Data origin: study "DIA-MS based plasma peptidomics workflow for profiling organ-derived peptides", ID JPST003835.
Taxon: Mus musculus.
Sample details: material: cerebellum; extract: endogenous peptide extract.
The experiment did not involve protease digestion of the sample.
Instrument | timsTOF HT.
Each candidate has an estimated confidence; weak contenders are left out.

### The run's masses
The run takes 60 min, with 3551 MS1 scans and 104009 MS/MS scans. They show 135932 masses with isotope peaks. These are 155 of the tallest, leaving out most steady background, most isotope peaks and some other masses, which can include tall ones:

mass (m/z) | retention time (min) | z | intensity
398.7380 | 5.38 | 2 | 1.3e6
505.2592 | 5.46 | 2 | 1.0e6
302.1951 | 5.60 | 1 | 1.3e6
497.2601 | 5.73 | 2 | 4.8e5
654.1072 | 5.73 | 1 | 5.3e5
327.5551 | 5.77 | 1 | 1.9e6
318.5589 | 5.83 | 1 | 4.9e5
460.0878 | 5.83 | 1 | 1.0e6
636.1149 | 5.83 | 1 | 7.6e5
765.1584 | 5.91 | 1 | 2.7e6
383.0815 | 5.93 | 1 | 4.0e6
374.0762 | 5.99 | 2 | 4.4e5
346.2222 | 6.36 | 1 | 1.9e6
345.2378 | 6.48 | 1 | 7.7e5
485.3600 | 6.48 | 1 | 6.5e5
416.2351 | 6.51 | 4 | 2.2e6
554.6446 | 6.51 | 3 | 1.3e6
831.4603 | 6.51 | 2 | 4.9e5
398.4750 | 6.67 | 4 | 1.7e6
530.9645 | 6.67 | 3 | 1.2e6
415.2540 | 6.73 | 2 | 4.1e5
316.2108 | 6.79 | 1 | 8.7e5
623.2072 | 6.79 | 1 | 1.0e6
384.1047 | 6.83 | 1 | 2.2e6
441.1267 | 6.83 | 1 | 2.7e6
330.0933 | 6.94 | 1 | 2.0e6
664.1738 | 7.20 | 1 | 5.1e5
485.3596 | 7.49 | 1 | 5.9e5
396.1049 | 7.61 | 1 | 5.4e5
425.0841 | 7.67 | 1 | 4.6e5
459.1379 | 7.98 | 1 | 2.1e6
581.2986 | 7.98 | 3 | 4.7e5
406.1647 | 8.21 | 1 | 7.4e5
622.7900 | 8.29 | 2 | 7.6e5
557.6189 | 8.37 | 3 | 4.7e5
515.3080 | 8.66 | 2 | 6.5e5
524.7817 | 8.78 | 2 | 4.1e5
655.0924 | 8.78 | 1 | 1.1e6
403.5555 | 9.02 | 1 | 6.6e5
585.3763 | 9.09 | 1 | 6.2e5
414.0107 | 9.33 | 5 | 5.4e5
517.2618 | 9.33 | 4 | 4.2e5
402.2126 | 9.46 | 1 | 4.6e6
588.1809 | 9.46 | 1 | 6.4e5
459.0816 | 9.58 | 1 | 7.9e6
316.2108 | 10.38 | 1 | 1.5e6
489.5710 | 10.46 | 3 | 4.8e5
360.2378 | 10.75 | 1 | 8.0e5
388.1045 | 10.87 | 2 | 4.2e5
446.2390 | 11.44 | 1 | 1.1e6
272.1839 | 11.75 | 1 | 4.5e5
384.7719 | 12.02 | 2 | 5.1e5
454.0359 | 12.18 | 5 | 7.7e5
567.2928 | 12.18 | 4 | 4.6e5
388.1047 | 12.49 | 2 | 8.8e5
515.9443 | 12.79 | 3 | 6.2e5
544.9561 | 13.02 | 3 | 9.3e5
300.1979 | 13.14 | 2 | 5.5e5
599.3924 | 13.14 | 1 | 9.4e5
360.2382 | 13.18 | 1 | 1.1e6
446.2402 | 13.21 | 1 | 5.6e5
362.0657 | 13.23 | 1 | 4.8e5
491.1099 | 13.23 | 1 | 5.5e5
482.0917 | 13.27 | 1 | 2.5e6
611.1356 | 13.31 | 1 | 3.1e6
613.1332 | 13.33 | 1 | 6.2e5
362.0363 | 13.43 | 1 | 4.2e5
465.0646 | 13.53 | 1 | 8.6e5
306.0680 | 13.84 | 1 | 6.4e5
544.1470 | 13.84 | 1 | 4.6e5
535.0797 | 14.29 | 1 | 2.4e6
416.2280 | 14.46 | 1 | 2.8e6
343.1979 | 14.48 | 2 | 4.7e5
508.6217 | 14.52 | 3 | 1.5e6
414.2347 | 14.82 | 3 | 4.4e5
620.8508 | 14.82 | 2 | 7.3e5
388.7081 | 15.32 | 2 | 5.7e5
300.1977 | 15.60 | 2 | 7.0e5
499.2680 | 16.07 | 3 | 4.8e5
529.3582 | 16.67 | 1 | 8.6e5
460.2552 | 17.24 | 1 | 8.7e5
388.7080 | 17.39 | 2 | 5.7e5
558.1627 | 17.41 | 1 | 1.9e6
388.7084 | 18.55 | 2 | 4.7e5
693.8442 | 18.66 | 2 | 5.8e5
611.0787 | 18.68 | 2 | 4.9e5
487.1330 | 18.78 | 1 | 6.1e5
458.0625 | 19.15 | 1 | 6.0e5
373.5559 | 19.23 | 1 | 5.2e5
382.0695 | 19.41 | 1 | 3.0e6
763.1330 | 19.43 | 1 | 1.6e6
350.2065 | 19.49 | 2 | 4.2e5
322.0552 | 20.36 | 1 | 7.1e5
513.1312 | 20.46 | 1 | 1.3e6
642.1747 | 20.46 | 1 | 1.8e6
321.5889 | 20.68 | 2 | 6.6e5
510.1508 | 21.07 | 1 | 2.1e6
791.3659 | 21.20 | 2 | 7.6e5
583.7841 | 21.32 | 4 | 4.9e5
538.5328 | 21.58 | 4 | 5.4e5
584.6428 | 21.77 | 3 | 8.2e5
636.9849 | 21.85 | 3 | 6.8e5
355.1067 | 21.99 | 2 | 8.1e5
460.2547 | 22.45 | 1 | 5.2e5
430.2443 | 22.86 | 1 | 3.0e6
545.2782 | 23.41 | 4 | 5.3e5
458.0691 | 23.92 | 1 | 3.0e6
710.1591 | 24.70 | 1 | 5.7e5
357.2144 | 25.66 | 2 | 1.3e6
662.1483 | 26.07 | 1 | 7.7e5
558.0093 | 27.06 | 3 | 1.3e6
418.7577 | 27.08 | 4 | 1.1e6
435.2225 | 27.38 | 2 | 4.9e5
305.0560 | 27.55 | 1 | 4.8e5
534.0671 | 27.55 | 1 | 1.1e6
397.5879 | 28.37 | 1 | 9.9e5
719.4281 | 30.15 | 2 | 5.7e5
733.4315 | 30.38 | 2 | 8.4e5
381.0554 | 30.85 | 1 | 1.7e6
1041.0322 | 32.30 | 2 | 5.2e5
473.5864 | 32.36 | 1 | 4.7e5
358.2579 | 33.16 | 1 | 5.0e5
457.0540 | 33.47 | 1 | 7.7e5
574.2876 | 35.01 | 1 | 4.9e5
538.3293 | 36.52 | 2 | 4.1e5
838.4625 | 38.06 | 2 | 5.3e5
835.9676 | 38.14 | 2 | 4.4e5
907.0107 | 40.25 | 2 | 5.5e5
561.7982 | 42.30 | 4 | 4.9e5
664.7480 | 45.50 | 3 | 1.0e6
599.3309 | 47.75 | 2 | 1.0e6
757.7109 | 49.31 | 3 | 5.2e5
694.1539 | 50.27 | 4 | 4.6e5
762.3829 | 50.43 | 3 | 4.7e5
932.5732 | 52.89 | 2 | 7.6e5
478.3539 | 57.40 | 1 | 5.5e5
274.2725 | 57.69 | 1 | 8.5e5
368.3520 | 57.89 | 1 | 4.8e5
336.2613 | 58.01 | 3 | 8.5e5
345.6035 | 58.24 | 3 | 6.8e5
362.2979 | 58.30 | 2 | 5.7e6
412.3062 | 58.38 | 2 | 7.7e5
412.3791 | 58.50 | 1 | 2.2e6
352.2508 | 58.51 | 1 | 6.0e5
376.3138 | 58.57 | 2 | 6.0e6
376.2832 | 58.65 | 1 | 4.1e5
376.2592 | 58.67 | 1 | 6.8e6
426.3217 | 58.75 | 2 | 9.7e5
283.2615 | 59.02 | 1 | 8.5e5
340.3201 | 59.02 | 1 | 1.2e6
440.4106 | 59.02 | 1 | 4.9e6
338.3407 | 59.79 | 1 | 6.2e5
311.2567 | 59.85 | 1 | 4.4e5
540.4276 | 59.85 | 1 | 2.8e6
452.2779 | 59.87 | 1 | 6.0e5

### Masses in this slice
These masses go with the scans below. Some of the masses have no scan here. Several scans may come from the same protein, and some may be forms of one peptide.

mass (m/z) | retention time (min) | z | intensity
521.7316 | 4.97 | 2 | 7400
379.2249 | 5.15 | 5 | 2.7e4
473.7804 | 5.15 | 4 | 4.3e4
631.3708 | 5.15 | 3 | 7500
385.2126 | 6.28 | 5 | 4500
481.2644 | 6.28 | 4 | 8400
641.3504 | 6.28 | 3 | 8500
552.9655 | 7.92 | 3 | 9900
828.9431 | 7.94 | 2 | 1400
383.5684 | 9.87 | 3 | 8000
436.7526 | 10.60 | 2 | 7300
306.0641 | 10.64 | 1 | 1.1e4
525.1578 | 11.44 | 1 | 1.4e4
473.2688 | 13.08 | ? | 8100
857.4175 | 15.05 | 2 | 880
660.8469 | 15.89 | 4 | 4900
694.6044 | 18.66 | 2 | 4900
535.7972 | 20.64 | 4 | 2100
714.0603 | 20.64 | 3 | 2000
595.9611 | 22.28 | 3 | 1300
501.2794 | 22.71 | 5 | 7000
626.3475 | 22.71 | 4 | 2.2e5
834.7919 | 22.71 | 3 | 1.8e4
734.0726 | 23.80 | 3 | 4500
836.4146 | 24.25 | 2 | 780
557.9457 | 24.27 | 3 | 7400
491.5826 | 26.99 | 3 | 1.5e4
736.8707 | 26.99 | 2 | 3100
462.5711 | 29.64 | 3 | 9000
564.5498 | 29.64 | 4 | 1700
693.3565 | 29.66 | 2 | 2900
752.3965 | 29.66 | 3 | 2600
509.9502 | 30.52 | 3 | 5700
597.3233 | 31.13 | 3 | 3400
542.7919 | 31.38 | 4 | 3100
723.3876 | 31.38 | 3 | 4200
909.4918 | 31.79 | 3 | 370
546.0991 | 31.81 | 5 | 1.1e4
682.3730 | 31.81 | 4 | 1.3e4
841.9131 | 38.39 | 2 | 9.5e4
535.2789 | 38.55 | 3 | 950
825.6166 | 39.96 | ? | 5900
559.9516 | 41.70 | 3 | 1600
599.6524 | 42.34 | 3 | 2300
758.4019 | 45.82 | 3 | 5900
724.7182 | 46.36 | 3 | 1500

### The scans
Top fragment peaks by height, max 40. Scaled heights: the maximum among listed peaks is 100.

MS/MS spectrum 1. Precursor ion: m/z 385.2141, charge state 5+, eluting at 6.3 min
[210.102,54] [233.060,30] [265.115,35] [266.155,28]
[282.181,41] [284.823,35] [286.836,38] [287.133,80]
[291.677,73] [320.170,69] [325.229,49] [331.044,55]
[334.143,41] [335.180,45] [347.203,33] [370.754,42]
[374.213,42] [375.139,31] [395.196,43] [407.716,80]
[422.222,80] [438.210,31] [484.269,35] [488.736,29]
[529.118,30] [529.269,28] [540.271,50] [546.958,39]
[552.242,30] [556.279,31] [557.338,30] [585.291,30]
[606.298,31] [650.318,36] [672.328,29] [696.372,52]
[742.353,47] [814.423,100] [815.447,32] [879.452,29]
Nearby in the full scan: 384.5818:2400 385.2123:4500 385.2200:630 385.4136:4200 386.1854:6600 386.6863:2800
Putative IDs: {"KHAVSEGTKAVTKYTSSK": "toss-up, 60%"}
Ion assignments: b3-NH3 320.170, y7^2 407.716, y4 422.222, y5 585.291, y7 814.423, b17-H2O^2 879.452

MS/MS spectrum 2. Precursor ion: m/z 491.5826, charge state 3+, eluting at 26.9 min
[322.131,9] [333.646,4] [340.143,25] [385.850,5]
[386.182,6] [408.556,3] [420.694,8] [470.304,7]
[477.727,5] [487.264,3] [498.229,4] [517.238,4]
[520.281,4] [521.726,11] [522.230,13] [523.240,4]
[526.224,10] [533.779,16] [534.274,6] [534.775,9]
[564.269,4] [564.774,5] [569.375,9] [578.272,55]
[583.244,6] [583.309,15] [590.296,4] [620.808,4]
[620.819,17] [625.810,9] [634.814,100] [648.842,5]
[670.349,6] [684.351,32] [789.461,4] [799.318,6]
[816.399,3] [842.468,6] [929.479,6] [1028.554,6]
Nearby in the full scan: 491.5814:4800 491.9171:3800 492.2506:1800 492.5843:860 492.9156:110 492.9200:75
Putative IDs: {"AMHWGTDSRLLVS": "near certain, 99%"}
Ion assignments: b3-H2O 322.131, b6-H2O^2 333.646, b3 340.143, a4 498.229, b9^2 521.726, b9^2 isotope 522.230, b4 526.224, y5-H2O 569.375, b10^2 578.272, b5 583.244, b11-H2O^2 625.810, b11^2 634.814, b12^2 684.351, b7 799.318

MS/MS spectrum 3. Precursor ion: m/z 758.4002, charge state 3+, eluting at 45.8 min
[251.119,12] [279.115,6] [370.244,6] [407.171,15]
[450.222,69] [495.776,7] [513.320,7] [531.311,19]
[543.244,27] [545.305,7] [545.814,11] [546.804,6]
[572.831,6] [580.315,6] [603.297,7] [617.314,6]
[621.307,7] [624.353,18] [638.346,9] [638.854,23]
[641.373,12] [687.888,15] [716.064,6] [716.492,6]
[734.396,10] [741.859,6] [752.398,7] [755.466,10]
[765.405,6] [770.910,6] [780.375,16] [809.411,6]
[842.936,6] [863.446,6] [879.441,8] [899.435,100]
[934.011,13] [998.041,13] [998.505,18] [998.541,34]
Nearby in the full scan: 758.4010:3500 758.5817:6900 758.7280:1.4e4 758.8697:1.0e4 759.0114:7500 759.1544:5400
Putative IDs: {"MFQTLIQKVWVPMKPYYT": "near certain, 99%"}
Ion assignments: a2 251.119, b2 279.115, internal IQK 370.244, b3 407.171, y7^2 450.222, b8^2 495.776, internal KVWV 513.320, y4 543.244, b9^2 545.305, b5-H2O 603.297, internal PMKPY 617.314, b5 621.307, b10^2 638.346, b11^2 687.888, b6 734.396, precursor-H2O^3 752.398, internal PMKPYY 780.375, y7 899.435, y15^2 934.011, y16^2 998.041, y8 998.505

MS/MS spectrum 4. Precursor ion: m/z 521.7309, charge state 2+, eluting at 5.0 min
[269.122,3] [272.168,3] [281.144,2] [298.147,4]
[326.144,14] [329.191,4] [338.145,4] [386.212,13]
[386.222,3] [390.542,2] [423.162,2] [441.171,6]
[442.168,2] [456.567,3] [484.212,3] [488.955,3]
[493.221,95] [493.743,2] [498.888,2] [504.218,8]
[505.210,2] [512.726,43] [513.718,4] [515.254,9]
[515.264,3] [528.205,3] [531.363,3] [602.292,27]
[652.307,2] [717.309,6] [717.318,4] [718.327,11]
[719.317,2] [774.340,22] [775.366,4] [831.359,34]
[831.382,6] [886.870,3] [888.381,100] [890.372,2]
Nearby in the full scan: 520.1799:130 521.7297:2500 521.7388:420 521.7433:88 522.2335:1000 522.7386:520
Putative IDs: {"GPGGGDSEGGPR": "near certain, 99%"}
Ion assignments: b4 269.122, y2 272.168, b5 326.144, y3 329.191, y4 386.212, b6-H2O 423.162, b6 441.171, y11-H2O^2 484.212, y11^2 493.221, precursor-H2O^2 512.726, y5 515.254, b7 528.205, y6 602.292, y7 717.318, y8 774.340, y9 831.359, y10 888.381

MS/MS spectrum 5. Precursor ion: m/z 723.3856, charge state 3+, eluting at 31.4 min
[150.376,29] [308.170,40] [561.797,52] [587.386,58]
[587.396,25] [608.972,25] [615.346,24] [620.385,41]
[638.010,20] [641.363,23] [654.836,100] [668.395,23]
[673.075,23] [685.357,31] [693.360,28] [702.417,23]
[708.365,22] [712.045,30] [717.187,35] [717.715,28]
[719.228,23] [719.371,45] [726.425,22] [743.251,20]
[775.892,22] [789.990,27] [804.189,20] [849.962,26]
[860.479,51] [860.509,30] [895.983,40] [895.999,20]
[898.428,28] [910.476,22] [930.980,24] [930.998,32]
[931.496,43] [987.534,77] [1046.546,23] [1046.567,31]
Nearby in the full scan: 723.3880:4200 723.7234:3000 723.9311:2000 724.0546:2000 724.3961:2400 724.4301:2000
Putative IDs: {"GHLAKIYAMHWGTDSRLLV": "very likely, 90%"}
Ion assignments: b3 308.170, b10^2 561.797, y5 587.386, b6 620.385, b11^2 654.836, y12^2 693.360, y6 702.417, precursor-NH3^3 717.715, y8 860.479, y16^2 930.998, y16^2 isotope 931.496, y17^2 987.534, y9 1046.567

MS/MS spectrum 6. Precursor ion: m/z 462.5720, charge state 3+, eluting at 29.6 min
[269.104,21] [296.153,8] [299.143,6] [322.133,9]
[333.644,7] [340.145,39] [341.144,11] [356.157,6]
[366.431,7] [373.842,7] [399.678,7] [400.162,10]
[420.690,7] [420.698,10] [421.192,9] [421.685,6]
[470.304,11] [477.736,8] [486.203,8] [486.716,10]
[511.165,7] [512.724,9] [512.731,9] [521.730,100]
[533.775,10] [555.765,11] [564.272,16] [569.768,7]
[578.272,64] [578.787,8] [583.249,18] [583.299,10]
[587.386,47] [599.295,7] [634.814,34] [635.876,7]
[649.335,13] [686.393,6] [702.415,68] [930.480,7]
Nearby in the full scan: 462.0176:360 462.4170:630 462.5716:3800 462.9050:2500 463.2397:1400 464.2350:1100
Against scan 2, the neutral mass is about 87.03 Da lighter. The peaks in common include that scan's b3, b5, b9^2, b10^2 and b11^2.
Putative IDs: {"AMHWGTDSRLLV": "near certain, 99%"}
Ion assignments: internal MH 269.104, b3-H2O 322.133, b6-H2O^2 333.644, b3 340.145, b7^2 400.162, b9-H2O^2 512.724, b9^2 521.730, b10^2 578.272, b5 583.249, y5 587.386, b11^2 634.814, y6 702.415

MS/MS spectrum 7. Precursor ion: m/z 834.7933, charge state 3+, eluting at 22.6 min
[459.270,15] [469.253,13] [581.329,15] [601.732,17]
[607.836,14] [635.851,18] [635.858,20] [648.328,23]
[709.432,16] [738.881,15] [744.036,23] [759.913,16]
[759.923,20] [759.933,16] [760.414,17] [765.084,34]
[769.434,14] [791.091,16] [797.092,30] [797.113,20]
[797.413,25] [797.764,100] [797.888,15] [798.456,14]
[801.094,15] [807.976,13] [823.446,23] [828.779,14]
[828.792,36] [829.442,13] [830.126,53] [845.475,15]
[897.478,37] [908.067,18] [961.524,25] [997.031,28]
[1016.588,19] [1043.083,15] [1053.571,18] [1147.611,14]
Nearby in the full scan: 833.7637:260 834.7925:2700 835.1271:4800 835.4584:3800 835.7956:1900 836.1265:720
Putative IDs: {"LPGELAKHAVSEGTKAVTKYTSSK": "very likely, 90%"}
Ion assignments: b9^2 459.270, b6 581.329, b12-H2O^2 607.836, y12^2 635.851, b7 709.432, b15^2 759.913, b15^2 isotope 760.414, y23^3 797.092, y7-NH3 797.413, precursor-H2O^3 828.792, b8-NH3 829.442, y17^2 897.478, y18^2 961.524, y19^2 997.031, b10 1016.588, y20^2 1053.571

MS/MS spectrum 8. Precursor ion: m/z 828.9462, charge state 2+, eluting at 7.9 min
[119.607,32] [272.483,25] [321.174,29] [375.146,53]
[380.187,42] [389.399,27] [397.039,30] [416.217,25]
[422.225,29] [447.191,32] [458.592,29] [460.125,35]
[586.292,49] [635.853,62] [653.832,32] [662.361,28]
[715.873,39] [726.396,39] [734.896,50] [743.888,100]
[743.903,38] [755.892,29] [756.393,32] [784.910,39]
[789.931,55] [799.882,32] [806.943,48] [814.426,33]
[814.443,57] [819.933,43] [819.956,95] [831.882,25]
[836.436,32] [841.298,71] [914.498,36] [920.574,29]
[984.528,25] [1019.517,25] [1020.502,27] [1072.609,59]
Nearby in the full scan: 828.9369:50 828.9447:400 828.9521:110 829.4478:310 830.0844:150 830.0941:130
Putative IDs: {"AVSEGTKAVTKYTSSK": "near certain, 99%"}
Ion assignments: y3 321.174, y4 422.225, y12^2 635.853, y14-H2O^2 734.896, y14^2 743.888, b15^2 755.892, b15^2 isotope 756.393, y15-NH3^2 784.910, y7 814.426, precursor-H2O^2 819.933, y9 984.528, b11 1072.609

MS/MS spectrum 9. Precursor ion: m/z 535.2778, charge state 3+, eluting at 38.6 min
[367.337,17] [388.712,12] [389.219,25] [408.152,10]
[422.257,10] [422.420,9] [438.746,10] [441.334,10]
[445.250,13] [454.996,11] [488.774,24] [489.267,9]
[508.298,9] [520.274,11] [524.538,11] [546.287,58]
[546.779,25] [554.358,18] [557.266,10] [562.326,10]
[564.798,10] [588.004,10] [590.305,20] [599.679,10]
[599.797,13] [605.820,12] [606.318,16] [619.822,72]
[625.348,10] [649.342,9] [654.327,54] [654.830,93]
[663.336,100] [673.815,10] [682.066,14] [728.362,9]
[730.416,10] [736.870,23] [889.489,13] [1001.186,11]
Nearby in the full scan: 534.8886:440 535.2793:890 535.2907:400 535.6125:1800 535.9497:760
Putative IDs: {"GASPGRLHISDFSFL": "near certain, 99%"}
Ion assignments: b8^2 388.712, b9^2 445.250, b10^2 488.774, b11^2 546.287, b12^2 619.822, b13-H2O^2 654.327, b13-NH3^2 654.830, b13^2 663.336, b14-NH3^2 728.362, b14^2 736.870, b9 889.489

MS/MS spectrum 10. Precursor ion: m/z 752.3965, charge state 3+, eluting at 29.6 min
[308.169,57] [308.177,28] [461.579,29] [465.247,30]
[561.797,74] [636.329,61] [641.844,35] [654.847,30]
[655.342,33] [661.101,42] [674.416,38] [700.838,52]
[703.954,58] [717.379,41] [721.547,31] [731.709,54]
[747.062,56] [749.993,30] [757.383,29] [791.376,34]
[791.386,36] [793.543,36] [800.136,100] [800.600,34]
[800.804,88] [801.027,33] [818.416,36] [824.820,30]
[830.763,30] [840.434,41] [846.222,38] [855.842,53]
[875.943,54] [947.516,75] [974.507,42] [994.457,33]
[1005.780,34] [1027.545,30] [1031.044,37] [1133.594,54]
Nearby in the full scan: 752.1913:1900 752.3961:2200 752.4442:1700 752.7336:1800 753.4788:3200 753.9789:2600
Compared with scan 5, the neutral mass is about 87.03 Da heavier. Recurring here: scan 5's b3, b10^2 and b11^2. Moved by the same mass, divided by the ion's charge: scan 5's y5 to 674.416 (y6 here), y8 to 947.516 (y9 here), y9 to 1133.594 (y10 here), y16^2 to 974.507 (y17^2 here), y17^2 to 1031.044 (y18^2 here).
Putative IDs: {"GHLAKIYAMHWGTDSRLLVS": "very likely, 90%"}
Ion assignments: b3 308.169, y9-H2O^2 465.247, b10^2 561.797, b11^2 654.847, y6 674.416, b14^2 791.386, y14^2 818.416, y9 947.516, y17^2 974.507, y18^2 1031.044, y10 1133.594

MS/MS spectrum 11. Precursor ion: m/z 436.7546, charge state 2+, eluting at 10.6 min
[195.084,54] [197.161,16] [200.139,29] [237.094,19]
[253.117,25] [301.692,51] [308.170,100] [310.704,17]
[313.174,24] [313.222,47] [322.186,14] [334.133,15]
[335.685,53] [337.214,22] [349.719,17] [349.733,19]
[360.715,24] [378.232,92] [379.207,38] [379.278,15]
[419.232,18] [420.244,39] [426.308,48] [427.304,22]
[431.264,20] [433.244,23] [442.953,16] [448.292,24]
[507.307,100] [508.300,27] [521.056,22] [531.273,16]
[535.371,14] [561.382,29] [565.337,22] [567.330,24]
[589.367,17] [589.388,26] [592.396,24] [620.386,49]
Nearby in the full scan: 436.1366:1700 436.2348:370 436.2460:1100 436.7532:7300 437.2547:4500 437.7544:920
Putative IDs: {"GHLAKIYA": "very likely, 95%"}
Ion assignments: b2 195.084, y2 253.117, b6-H2O^2 301.692, b3 308.170, internal LAK 313.222, internal HLA 322.186, b4 379.207, internal LAKI 426.308, b5 507.307, y5 565.337, b6 620.386

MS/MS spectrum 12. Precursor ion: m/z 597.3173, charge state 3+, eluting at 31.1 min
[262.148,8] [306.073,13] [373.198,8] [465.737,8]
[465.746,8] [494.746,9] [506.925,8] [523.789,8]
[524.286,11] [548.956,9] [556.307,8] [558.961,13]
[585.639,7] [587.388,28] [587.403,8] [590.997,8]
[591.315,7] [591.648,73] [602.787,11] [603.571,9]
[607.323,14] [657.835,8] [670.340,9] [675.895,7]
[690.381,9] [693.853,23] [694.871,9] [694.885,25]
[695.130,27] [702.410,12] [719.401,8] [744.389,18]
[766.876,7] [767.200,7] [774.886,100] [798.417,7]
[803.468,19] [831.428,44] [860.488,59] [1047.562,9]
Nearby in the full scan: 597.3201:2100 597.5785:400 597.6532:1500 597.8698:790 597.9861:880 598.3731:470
Relative to scan 5, this peptide measures about 378.20 Da lighter. The peaks in common include that scan's y5, y6 and y8. Shifted by that mass, divided by the ion's charge: scan 5's b11^2 to 465.737 (b7^2 here).
Putative IDs: {"KIYAMHWGTDSRLLV": "near certain, 99%"}
Ion assignments: b7^2 465.737, y9^2 523.789, y5 587.388, precursor-H2O^3 591.315, precursor-NH3^3 591.648, b5 607.323, y11^2 657.835, y6 702.410, b6 744.389, y13^2 774.886, y7 803.468, y14^2 831.428, y8 860.488

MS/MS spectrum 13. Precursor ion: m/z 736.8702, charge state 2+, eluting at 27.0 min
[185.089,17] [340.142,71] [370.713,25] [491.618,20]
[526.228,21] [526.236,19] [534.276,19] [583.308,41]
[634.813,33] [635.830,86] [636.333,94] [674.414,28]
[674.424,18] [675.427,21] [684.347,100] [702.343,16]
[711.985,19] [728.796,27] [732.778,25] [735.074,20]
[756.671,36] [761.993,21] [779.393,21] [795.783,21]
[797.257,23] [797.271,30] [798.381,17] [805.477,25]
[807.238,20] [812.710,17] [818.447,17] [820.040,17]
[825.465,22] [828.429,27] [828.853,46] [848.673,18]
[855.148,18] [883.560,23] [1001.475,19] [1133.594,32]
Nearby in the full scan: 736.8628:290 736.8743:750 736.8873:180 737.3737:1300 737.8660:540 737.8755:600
The same neutral mass as scan 2, in a different charge state and at about the same time. Shared peaks include scan 2's b3, b4, b11^2 and b12^2.
Putative IDs: {"AMHWGTDSRLLVS": "near certain, 99%"}
Ion assignments: b3 340.142, b4 526.228, b11^2 634.813, y11^2 635.830, y11^2 isotope 636.333, y6 674.424, b12^2 684.347, y10 1133.594

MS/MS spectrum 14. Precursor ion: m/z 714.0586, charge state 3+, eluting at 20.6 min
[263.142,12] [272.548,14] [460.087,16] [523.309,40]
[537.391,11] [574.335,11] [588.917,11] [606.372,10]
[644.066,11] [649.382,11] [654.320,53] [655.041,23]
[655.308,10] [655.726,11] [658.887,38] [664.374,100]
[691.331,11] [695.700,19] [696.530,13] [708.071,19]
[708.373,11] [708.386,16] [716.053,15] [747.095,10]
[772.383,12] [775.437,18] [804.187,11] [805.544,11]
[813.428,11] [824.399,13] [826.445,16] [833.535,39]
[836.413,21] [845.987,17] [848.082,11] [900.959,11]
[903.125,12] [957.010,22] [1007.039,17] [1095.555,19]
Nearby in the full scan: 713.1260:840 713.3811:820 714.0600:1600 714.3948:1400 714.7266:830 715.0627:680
Putative IDs: {"KVLKQVHPDTGISSKAMGIM": "very likely, 90%"}
Ion assignments: y2 263.142, b9^2 523.309, y13^2 654.320, b12^2 658.887, precursor-NH3^3 708.386, y15^2 772.383, a7 805.544, y8 824.399, b7 833.535, y16^2 836.413, y18^2 957.010, y11 1095.555

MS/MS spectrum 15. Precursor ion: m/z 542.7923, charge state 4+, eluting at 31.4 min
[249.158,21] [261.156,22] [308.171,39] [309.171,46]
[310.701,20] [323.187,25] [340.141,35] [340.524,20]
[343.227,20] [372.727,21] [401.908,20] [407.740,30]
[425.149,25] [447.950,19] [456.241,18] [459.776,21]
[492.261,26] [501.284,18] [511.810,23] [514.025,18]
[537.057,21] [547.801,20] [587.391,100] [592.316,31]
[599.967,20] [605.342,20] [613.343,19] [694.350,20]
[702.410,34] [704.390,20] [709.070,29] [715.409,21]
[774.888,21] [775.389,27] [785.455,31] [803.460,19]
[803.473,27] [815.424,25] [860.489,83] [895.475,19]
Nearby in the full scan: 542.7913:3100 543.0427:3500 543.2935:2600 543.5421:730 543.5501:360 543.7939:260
The same neutral mass as scan 5, in a different charge state and at about the same time. Recurring here: scan 5's b3, y5, y6 and y8.
Putative IDs: {"GHLAKIYAMHWGTDSRLLV": "near certain, 99%"}
Ion assignments: b3 308.171, b6^2 310.701, y5 587.391, y10^2 592.316, y6 702.410, y18^3 704.390, y13^2 774.888, y13^2 isotope 775.389, y7-H2O 785.455, y7 803.460, y8 860.489, y15^2 895.475

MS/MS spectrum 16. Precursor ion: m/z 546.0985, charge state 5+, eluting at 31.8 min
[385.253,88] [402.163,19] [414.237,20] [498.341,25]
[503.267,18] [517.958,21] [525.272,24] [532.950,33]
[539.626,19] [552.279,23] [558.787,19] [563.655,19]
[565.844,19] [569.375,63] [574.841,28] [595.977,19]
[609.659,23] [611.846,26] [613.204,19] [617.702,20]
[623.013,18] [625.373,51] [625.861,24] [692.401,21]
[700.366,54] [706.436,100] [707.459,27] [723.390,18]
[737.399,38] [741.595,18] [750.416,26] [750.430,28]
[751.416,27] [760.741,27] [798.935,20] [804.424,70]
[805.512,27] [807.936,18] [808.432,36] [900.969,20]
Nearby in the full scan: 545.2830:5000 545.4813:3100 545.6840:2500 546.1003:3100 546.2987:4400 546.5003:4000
Putative IDs: {"ASQDGKLIIWDSYTTNKVHAIPLR": "near certain, 99%"}
Ion assignments: y3 385.253, b4 402.163, internal DGKL 414.237, y4 498.341, y10-H2O^2 565.844, y5 569.375, y10^2 574.841, y11^2 625.373, b7 700.366, y6 706.436, y13^2 750.416, y14-H2O^2 798.935, y7 805.512, y14^2 807.936, y15^2 900.969

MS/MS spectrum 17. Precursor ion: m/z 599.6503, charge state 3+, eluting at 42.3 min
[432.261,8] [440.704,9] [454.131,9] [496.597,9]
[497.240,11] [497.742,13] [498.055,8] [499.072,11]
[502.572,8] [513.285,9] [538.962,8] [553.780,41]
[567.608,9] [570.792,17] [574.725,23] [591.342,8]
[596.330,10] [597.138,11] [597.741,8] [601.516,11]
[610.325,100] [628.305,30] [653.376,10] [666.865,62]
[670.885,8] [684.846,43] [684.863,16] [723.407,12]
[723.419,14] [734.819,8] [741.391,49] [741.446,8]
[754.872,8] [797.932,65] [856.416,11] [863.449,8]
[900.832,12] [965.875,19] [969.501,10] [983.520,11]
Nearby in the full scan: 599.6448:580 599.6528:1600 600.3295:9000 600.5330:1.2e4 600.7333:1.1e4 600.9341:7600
Putative IDs: {"AMLLLDERQDVHLLM": "near certain, 99%"}
Ion assignments: y4 513.285, y9^2 570.792, y10^2 628.305, y11^2 684.846, y12^2 741.391, y13^2 797.932, y14^2 863.449

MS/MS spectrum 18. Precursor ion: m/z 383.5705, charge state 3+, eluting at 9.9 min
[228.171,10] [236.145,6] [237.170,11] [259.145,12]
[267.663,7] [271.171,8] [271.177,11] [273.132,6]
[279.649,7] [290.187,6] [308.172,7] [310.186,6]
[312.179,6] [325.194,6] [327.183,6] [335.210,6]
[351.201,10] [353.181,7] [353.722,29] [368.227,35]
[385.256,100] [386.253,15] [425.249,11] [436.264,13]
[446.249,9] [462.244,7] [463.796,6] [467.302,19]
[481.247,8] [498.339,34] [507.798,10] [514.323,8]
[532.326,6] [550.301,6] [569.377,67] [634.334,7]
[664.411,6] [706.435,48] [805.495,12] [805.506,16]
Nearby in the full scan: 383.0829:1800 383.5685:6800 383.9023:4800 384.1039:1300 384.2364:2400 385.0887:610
Relative to scan 16, this peptide measures about 1577.77 Da lighter. Shared peaks include scan 16's y3, y4, y5, y6 and y7.
Putative IDs: {"TNKVHAIPLR": "near certain, 99%"}
Ion assignments: internal KV 228.171, y2-NH3 271.177, internal VHA 308.172, y6^2 353.722, y3-NH3 368.227, y3 385.256, b4-H2O 425.249, internal KVHA 436.264, y8^2 467.302, y4 498.339, y5 569.377, b6-NH3 634.334, y6 706.435, y7 805.506

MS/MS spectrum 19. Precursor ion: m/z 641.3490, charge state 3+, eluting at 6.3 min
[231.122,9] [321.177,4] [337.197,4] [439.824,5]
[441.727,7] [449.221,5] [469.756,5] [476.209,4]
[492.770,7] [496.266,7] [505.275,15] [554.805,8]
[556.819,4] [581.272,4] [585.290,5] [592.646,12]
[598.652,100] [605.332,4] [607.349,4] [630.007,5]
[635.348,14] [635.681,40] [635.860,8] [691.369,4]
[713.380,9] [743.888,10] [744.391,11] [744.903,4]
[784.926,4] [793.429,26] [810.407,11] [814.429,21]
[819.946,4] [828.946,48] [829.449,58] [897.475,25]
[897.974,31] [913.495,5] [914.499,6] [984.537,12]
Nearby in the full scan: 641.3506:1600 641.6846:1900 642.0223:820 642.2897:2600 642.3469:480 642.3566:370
Against scan 8, the neutral mass is about 265.15 Da heavier. Recurring here: that scan's y3, y7, y9, y12^2 and y14^2.
Putative IDs: {"KHAVSEGTKAVTKYTSSK": "near certain, 99%"}
Ion assignments: y3 321.177, b3 337.197, b9^2 469.756, y9^2 492.770, b10-H2O^2 496.266, b10^2 505.275, b11^2 554.805, y10^2 556.819, y5 585.290, y17^3 598.652, b12^2 605.332, y11^2 607.349, precursor-H2O^3 635.348, precursor-NH3^3 635.681, y12^2 635.860, y13-H2O^2 691.369, y6 713.380, y14^2 743.888, y14^2 isotope 744.391, y15-NH3^2 784.926, y15^2 793.429, b8 810.407, y7 814.429, y16-H2O^2 819.946, y16^2 828.946, y16^2 isotope 829.449, y17^2 897.475, y17^2 isotope 897.974, y8 913.495, y9 984.537

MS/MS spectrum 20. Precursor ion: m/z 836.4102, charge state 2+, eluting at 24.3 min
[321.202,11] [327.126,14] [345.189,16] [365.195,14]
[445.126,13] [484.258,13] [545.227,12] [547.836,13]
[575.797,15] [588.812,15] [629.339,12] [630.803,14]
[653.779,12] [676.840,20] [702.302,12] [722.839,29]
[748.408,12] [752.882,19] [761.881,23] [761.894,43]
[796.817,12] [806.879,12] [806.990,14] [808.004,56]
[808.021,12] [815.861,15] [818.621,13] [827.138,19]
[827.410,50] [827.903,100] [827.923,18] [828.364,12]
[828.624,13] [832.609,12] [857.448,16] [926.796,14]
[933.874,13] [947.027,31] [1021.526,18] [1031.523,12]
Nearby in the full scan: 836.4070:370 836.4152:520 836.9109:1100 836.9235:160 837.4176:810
Putative IDs: {"QVHPDTGISSKAMGIM": "very likely, 90%"}
Ion assignments: b3 365.195, b11^2 575.797, b13^2 676.840, y14^2 722.839, b15-H2O^2 752.882, b15^2 761.894, precursor-H2O^2 827.410, precursor-NH3^2 827.903

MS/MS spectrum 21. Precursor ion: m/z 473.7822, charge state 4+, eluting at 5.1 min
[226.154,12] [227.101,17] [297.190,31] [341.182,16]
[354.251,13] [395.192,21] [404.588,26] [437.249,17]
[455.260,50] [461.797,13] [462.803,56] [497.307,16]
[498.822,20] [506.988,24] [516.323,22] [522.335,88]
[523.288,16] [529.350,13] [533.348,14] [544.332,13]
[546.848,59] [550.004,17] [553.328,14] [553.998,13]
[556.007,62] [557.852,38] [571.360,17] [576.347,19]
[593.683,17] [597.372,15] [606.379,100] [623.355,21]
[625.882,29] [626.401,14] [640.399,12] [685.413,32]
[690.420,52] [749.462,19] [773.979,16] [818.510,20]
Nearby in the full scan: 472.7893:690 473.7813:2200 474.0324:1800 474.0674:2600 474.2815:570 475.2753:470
Putative IDs: {"PEPAKSAPAPKKGSKKAVT": "very likely, 90%"}
Ion assignments: internal PK 226.154, b2 227.101, internal PAK 297.190, b7^2 341.182, internal PKK 354.251, b4 395.192, y12^3 404.588, internal PAKSA 455.260, y10^2 522.335, b5 523.288, y17^3 556.007, y11^2 557.852, y12-H2O^2 597.372, y12^2 606.379, internal PKKGSK 626.401, y14^2 685.413, y7 690.420, y15^2 749.462, y8 818.510

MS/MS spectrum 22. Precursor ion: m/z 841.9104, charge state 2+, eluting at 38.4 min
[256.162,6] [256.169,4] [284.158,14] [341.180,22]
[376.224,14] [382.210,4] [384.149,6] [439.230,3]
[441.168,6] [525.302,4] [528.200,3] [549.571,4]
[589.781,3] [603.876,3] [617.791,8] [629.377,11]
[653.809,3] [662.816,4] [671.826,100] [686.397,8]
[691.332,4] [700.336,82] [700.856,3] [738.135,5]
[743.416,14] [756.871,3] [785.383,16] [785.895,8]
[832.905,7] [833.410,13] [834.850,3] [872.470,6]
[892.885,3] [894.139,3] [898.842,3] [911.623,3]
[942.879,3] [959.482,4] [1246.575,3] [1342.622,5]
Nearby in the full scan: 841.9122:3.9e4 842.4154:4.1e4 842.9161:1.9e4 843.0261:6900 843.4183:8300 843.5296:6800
Putative IDs: {"(+42.01)-AGLGPGGGDSEGGPRPLF": "near certain, 99%"}
Ion assignments: a3 256.169, b3 284.158, b4 341.180, y3 376.224, internal PGGGD 384.149, y5 629.377, y14-H2O^2 662.816, y14^2 671.826, y6 686.397, y15-H2O^2 691.332, y15^2 700.336, y7 743.416, y16^2 756.871, y17^2 785.383, precursor-H2O^2 832.905, precursor-NH3^2 833.410, y8 872.470, y9 959.482, y14 1342.622

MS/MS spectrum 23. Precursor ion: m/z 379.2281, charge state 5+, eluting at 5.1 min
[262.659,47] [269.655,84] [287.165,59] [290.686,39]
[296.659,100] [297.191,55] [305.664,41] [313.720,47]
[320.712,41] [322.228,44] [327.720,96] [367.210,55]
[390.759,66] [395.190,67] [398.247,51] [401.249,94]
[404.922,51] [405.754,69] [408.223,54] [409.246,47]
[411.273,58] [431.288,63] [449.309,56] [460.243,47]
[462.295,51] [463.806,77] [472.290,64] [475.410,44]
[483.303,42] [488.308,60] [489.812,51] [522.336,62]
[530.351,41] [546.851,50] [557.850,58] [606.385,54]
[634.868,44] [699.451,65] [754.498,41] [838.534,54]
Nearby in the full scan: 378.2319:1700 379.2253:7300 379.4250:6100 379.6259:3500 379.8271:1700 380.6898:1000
Same neutral mass as scan 21, at another charge and at about the same time. The peaks in common include scan 21's b4, y10^2, y11^2 and y12^2.
Putative IDs: {"PEPAKSAPAPKKGSKKAVT": "very likely, 90%"}
Ion assignments: b6-H2O^2 296.659, internal PAK 297.191, b6^2 305.664, b4 395.190, y8-NH3^2 401.249, internal PKKG 411.273, y10^2 522.336, y11^2 557.850, y12^2 606.385

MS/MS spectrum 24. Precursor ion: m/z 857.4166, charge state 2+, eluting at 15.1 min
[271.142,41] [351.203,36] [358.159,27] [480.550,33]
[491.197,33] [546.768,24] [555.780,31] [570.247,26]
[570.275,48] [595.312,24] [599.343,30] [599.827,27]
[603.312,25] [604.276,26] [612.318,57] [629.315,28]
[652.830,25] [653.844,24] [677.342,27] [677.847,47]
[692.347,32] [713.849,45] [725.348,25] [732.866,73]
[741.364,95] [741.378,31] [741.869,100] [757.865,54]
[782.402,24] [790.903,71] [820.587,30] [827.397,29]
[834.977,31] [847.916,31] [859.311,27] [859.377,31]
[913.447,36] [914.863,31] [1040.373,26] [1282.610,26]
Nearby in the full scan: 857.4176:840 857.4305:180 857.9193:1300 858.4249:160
Putative IDs: {"AQAPKGASGSGPTIEEVD": "very likely, 90%"}
Ion assignments: b3 271.142, internal EEV 358.159, y4 491.197, b13-H2O^2 546.768, b13^2 555.780, internal PTIEE 570.275, b14-H2O^2 603.312, y5 604.276, b14^2 612.318, y15-NH3^2 713.849, b16-NH3^2 732.866, b16^2 741.364, b16^2 isotope 741.869, y16^2 757.865, b17^2 790.903

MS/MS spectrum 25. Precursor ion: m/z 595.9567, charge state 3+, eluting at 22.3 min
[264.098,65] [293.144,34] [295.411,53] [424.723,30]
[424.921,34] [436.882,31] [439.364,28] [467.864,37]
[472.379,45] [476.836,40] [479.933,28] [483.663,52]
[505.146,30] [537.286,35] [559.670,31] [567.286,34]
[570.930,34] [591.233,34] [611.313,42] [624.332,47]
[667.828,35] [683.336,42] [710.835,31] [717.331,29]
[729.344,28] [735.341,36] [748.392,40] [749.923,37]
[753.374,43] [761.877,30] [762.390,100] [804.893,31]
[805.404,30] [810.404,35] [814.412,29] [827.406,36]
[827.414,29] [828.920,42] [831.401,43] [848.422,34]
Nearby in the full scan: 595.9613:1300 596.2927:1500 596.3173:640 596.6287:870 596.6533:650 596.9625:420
Putative IDs: {"QVHPDTGISSKAMGIMN": "very likely, 90%"}
Ion assignments: y2 264.098, b8^2 424.723, b11-NH3^2 567.286, b12^2 611.313, b13-H2O^2 667.828, b7-H2O 717.331, b7 735.341, b15-NH3^2 753.374, b15^2 761.877, b16^2 827.406, b8-NH3 831.401, b8 848.422

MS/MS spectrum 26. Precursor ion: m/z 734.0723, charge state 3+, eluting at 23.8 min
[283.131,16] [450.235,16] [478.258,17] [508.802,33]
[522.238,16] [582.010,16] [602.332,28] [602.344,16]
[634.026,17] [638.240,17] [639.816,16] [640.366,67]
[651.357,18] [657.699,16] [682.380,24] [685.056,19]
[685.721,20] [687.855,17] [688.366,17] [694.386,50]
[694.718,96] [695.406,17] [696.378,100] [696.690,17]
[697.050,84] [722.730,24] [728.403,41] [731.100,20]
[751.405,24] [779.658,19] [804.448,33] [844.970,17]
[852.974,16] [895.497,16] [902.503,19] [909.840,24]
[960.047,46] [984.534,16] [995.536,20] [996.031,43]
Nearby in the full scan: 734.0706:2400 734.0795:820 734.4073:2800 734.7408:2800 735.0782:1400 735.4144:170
Putative IDs: {"LPGELAKHAVSEGTKAVTKYT": "very likely, 90%"}
Ion assignments: y2 283.131, b10^2 508.802, y6 682.380, y20^3 696.378, precursor-NH3^3 728.403, b15-NH3^2 751.405, b17^2 844.970, b18^2 895.497, y17^2 902.503, y19^2 995.536, y19^2 isotope 996.031

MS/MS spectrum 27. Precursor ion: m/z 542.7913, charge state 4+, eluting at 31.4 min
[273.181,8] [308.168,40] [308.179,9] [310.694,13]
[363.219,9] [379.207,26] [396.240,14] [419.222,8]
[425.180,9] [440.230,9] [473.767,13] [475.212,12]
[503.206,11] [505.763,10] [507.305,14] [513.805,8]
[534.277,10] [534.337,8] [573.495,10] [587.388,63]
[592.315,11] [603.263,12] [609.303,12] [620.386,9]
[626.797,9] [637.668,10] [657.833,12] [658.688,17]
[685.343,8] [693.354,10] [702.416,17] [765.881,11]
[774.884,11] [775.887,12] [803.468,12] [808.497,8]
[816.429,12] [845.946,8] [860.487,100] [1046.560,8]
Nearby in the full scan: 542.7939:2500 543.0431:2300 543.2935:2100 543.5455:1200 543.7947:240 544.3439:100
Same neutral mass as scan 5, in a different charge state and at about the same time. The peaks in common include scan 5's b3, b6, y5, y6, y8, y9 and y12^2.
Putative IDs: {"GHLAKIYAMHWGTDSRLLV": "near certain, 99%"}
Ion assignments: b3 308.168, b6^2 310.694, b4 379.207, internal YAMH 503.206, b5 507.305, y5 587.388, y10^2 592.315, b6 620.386, y11^2 657.833, y17^3 658.688, y12^2 693.354, y6 702.416, y13-H2O^2 765.881, y13^2 774.884, y7 803.468, y8 860.487, y9 1046.560

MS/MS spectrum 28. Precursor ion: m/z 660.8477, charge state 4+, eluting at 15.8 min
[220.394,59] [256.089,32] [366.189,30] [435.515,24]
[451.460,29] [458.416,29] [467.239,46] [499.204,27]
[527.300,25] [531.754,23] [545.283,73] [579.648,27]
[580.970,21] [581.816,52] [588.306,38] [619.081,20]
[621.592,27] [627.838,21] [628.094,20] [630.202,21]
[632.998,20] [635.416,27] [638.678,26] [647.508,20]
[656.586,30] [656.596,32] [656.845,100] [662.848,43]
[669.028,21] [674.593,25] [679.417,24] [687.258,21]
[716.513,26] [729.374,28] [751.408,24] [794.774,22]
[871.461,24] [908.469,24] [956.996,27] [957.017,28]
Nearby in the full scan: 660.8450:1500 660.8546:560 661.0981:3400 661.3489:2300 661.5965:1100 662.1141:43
Putative IDs: {"QRPYPSPGAVLRANAEASRTKQQD": "toss-up, 60%"}
Ion assignments: y8^2 467.239, y9^2 531.754, b4 545.283, precursor-NH3^4 656.586, b6 729.374

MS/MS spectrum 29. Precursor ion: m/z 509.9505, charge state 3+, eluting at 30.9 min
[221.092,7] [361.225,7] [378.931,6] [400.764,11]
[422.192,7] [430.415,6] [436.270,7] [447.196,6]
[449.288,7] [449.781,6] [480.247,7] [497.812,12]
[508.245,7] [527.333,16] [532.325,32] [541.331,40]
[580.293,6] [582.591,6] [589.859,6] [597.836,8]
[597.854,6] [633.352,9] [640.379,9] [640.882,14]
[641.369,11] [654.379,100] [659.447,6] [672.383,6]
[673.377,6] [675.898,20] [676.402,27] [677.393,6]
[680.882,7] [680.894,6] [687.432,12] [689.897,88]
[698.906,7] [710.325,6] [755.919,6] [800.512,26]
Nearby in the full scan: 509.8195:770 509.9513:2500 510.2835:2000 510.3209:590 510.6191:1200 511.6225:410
Putative IDs: {"AARLFKLPPSPEAM": "near certain, 99%"}
Ion assignments: y2 221.092, b7^2 400.764, y4 447.196, b8^2 449.288, b9^2 497.812, internal PPSPE 508.245, b10-H2O^2 532.325, b10^2 541.331, b11^2 589.859, b12^2 654.379, b13-H2O^2 680.894, b6 687.432, b13^2 689.897, y7-H2O 710.325, b7 800.512

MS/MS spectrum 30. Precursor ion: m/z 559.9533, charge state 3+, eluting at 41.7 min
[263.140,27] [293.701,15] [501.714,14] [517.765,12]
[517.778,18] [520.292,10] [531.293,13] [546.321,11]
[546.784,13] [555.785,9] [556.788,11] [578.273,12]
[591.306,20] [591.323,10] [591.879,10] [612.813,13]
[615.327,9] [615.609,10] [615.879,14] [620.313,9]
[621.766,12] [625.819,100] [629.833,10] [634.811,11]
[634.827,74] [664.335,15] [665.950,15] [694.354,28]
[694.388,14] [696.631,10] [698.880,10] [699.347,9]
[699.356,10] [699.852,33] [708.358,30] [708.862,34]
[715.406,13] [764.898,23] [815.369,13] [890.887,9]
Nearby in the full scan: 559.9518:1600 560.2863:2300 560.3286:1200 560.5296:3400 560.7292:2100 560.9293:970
Putative IDs: {"ASPGRLHISDFSFLM": "very likely, 90%"}
Ion assignments: y2 263.140, b10^2 517.778, b11^2 591.306, b12-H2O^2 625.819, b12^2 634.827, b13-H2O^2 699.356, b13-NH3^2 699.852, b13^2 708.358, b13^2 isotope 708.862, b14^2 764.898

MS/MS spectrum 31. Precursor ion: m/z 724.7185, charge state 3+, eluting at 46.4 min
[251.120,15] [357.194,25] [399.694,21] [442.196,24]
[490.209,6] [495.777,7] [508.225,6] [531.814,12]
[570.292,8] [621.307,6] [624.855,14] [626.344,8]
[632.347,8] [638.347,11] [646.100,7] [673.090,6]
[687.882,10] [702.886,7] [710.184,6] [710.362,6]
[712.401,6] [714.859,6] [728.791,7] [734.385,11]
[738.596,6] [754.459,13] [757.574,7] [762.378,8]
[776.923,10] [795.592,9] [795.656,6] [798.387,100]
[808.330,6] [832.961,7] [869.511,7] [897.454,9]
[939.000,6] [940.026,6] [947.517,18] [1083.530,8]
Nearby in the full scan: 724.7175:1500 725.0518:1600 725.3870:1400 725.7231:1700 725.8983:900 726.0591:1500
Against scan 3, the neutral mass is about 101.05 Da lighter. Recurring here: scan 3's b5, b6, b8^2, b10^2 and b11^2. Shifted by that mass, divided by the ion's charge: scan 3's y4 to 442.196 (y3 here), y7 to 798.387 (y6 here), y7^2 to 399.694 (y6^2 here), y8 to 897.454 (y7 here), y16^2 to 947.517 (y15^2 here).
Putative IDs: {"MFQTLIQKVWVPMKPYY": "near certain, 99%"}
Ion assignments: a2 251.120, internal PMK 357.194, y6^2 399.694, y3 442.196, b4-H2O 490.209, b8^2 495.777, b4 508.225, y4 570.292, b5 621.307, b10^2 638.347, b11^2 687.882, b6 734.385, y6 798.387, y13^2 832.961, y7 897.454, y15-NH3^2 939.000, y15^2 947.517, y8 1083.530

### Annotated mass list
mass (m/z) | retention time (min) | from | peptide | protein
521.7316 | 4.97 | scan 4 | GPGGGDSEGGPR | Prkcg
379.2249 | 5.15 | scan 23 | PEPAKSAPAPKKGSKKAVT | H2bc4 (or a close relative)
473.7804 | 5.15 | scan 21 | PEPAKSAPAPKKGSKKAVT | H2bc4 (or a close relative)
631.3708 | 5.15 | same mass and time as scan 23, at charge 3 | PEPAKSAPAPKKGSKKAVT | H2bc4 (or a close relative)
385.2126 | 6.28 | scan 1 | KHAVSEGTKAVTKYTSSK (uncertain) | H2bc4 (or a close relative), if the peptide is right
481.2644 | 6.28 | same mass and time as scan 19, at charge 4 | KHAVSEGTKAVTKYTSSK | H2bc4 (or a close relative)
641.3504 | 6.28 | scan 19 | KHAVSEGTKAVTKYTSSK | H2bc4 (or a close relative)
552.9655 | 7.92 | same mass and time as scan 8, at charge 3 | AVSEGTKAVTKYTSSK | H2bc4 (or a close relative)
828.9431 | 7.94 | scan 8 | AVSEGTKAVTKYTSSK | H2bc4 (or a close relative)
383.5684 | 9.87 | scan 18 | TNKVHAIPLR | Gnb1 (or a close relative)
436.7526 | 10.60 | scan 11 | GHLAKIYA | Gnb1 (or a close relative)
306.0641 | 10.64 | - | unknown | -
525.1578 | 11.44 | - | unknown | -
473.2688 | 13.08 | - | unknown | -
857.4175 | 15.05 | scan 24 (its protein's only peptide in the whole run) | AQAPKGASGSGPTIEEVD | Hspa1a (rests on one peptide)
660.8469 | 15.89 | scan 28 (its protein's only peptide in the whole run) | QRPYPSPGAVLRANAEASRTKQQD (uncertain) | Pqbp1, if the peptide is right (rests on one peptide)
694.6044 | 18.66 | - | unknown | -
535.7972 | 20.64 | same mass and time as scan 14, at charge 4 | KVLKQVHPDTGISSKAMGIM | H2bc4 (or a close relative)
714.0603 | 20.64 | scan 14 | KVLKQVHPDTGISSKAMGIM | H2bc4 (or a close relative)
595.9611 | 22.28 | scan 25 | QVHPDTGISSKAMGIMN | H2bc4 (or a close relative)
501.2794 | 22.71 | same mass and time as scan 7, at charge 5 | LPGELAKHAVSEGTKAVTKYTSSK | H2bc4 (or a close relative)
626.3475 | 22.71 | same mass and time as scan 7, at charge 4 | LPGELAKHAVSEGTKAVTKYTSSK | H2bc4 (or a close relative)
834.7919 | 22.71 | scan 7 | LPGELAKHAVSEGTKAVTKYTSSK | H2bc4 (or a close relative)
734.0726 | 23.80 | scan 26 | LPGELAKHAVSEGTKAVTKYT | H2bc4 (or a close relative)
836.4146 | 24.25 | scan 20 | QVHPDTGISSKAMGIM | H2bc4 (or a close relative)
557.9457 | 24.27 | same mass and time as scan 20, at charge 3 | QVHPDTGISSKAMGIM | H2bc4 (or a close relative)
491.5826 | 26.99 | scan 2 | AMHWGTDSRLLVS | Gnb1 (or a close relative)
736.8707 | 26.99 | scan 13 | AMHWGTDSRLLVS | Gnb1 (or a close relative)
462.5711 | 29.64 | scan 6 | AMHWGTDSRLLV | Gnb1 (or a close relative)
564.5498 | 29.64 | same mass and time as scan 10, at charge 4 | GHLAKIYAMHWGTDSRLLVS | Gnb1 (or a close relative)
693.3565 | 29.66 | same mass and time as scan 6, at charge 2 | AMHWGTDSRLLV | Gnb1 (or a close relative)
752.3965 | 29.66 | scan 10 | GHLAKIYAMHWGTDSRLLVS | Gnb1 (or a close relative)
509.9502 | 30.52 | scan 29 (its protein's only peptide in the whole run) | AARLFKLPPSPEAM | Sash1 (rests on one peptide)
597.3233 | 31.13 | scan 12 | KIYAMHWGTDSRLLV | Gnb1 (or a close relative)
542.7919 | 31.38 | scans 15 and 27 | GHLAKIYAMHWGTDSRLLV | Gnb1 (or a close relative)
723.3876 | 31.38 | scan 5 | GHLAKIYAMHWGTDSRLLV | Gnb1 (or a close relative)
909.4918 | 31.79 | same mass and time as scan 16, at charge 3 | ASQDGKLIIWDSYTTNKVHAIPLR | Gnb1 (or a close relative)
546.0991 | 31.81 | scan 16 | ASQDGKLIIWDSYTTNKVHAIPLR | Gnb1 (or a close relative)
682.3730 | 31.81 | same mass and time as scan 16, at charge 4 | ASQDGKLIIWDSYTTNKVHAIPLR | Gnb1 (or a close relative)
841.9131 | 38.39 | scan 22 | (+42.01)-AGLGPGGGDSEGGPRPLF | Prkcg
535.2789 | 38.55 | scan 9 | GASPGRLHISDFSFL | Prkcg
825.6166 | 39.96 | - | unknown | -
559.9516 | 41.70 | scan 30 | ASPGRLHISDFSFLM | Prkcg
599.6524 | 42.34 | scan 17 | AMLLLDERQDVHLLM | Ap1g1
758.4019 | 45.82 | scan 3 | MFQTLIQKVWVPMKPYYT | Atp5mj
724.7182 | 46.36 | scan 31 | MFQTLIQKVWVPMKPYY | Atp5mj

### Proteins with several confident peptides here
- Scans 2, 5, 6, 10, 11, 12, 13, 15, 16, 18 and 27: 8 peptides of Guanine nucleotide-binding protein G(I)/G(S)/G(T) subunit beta-1 (Gnb1, P62874). These scans cover residues 53-96 of its 340 residues. Each could also come from a close relative.
- Scans 3 and 31: 2 peptides of ATP synthase F(0) complex subunit j, mitochondrial (Atp5mj, P56379). These scans cover residues 1-18 of its 58 residues.
- Scans 4, 9, 22 and 30: 4 peptides of Protein kinase C gamma type (Prkcg, P63318). These scans cover residues 2-19 and 340-355 of its 697 residues.
- Scans 7, 8, 14, 19, 20, 21, 23, 25 and 26: 8 peptides of Histone H2B type 1-C/E/G (H2bc4, Q6ZWY9). These scans cover residues 2-20, 44-64 and 103-126 of its 126 residues. Each could also come from a close relative. Scan 1 may belong here too.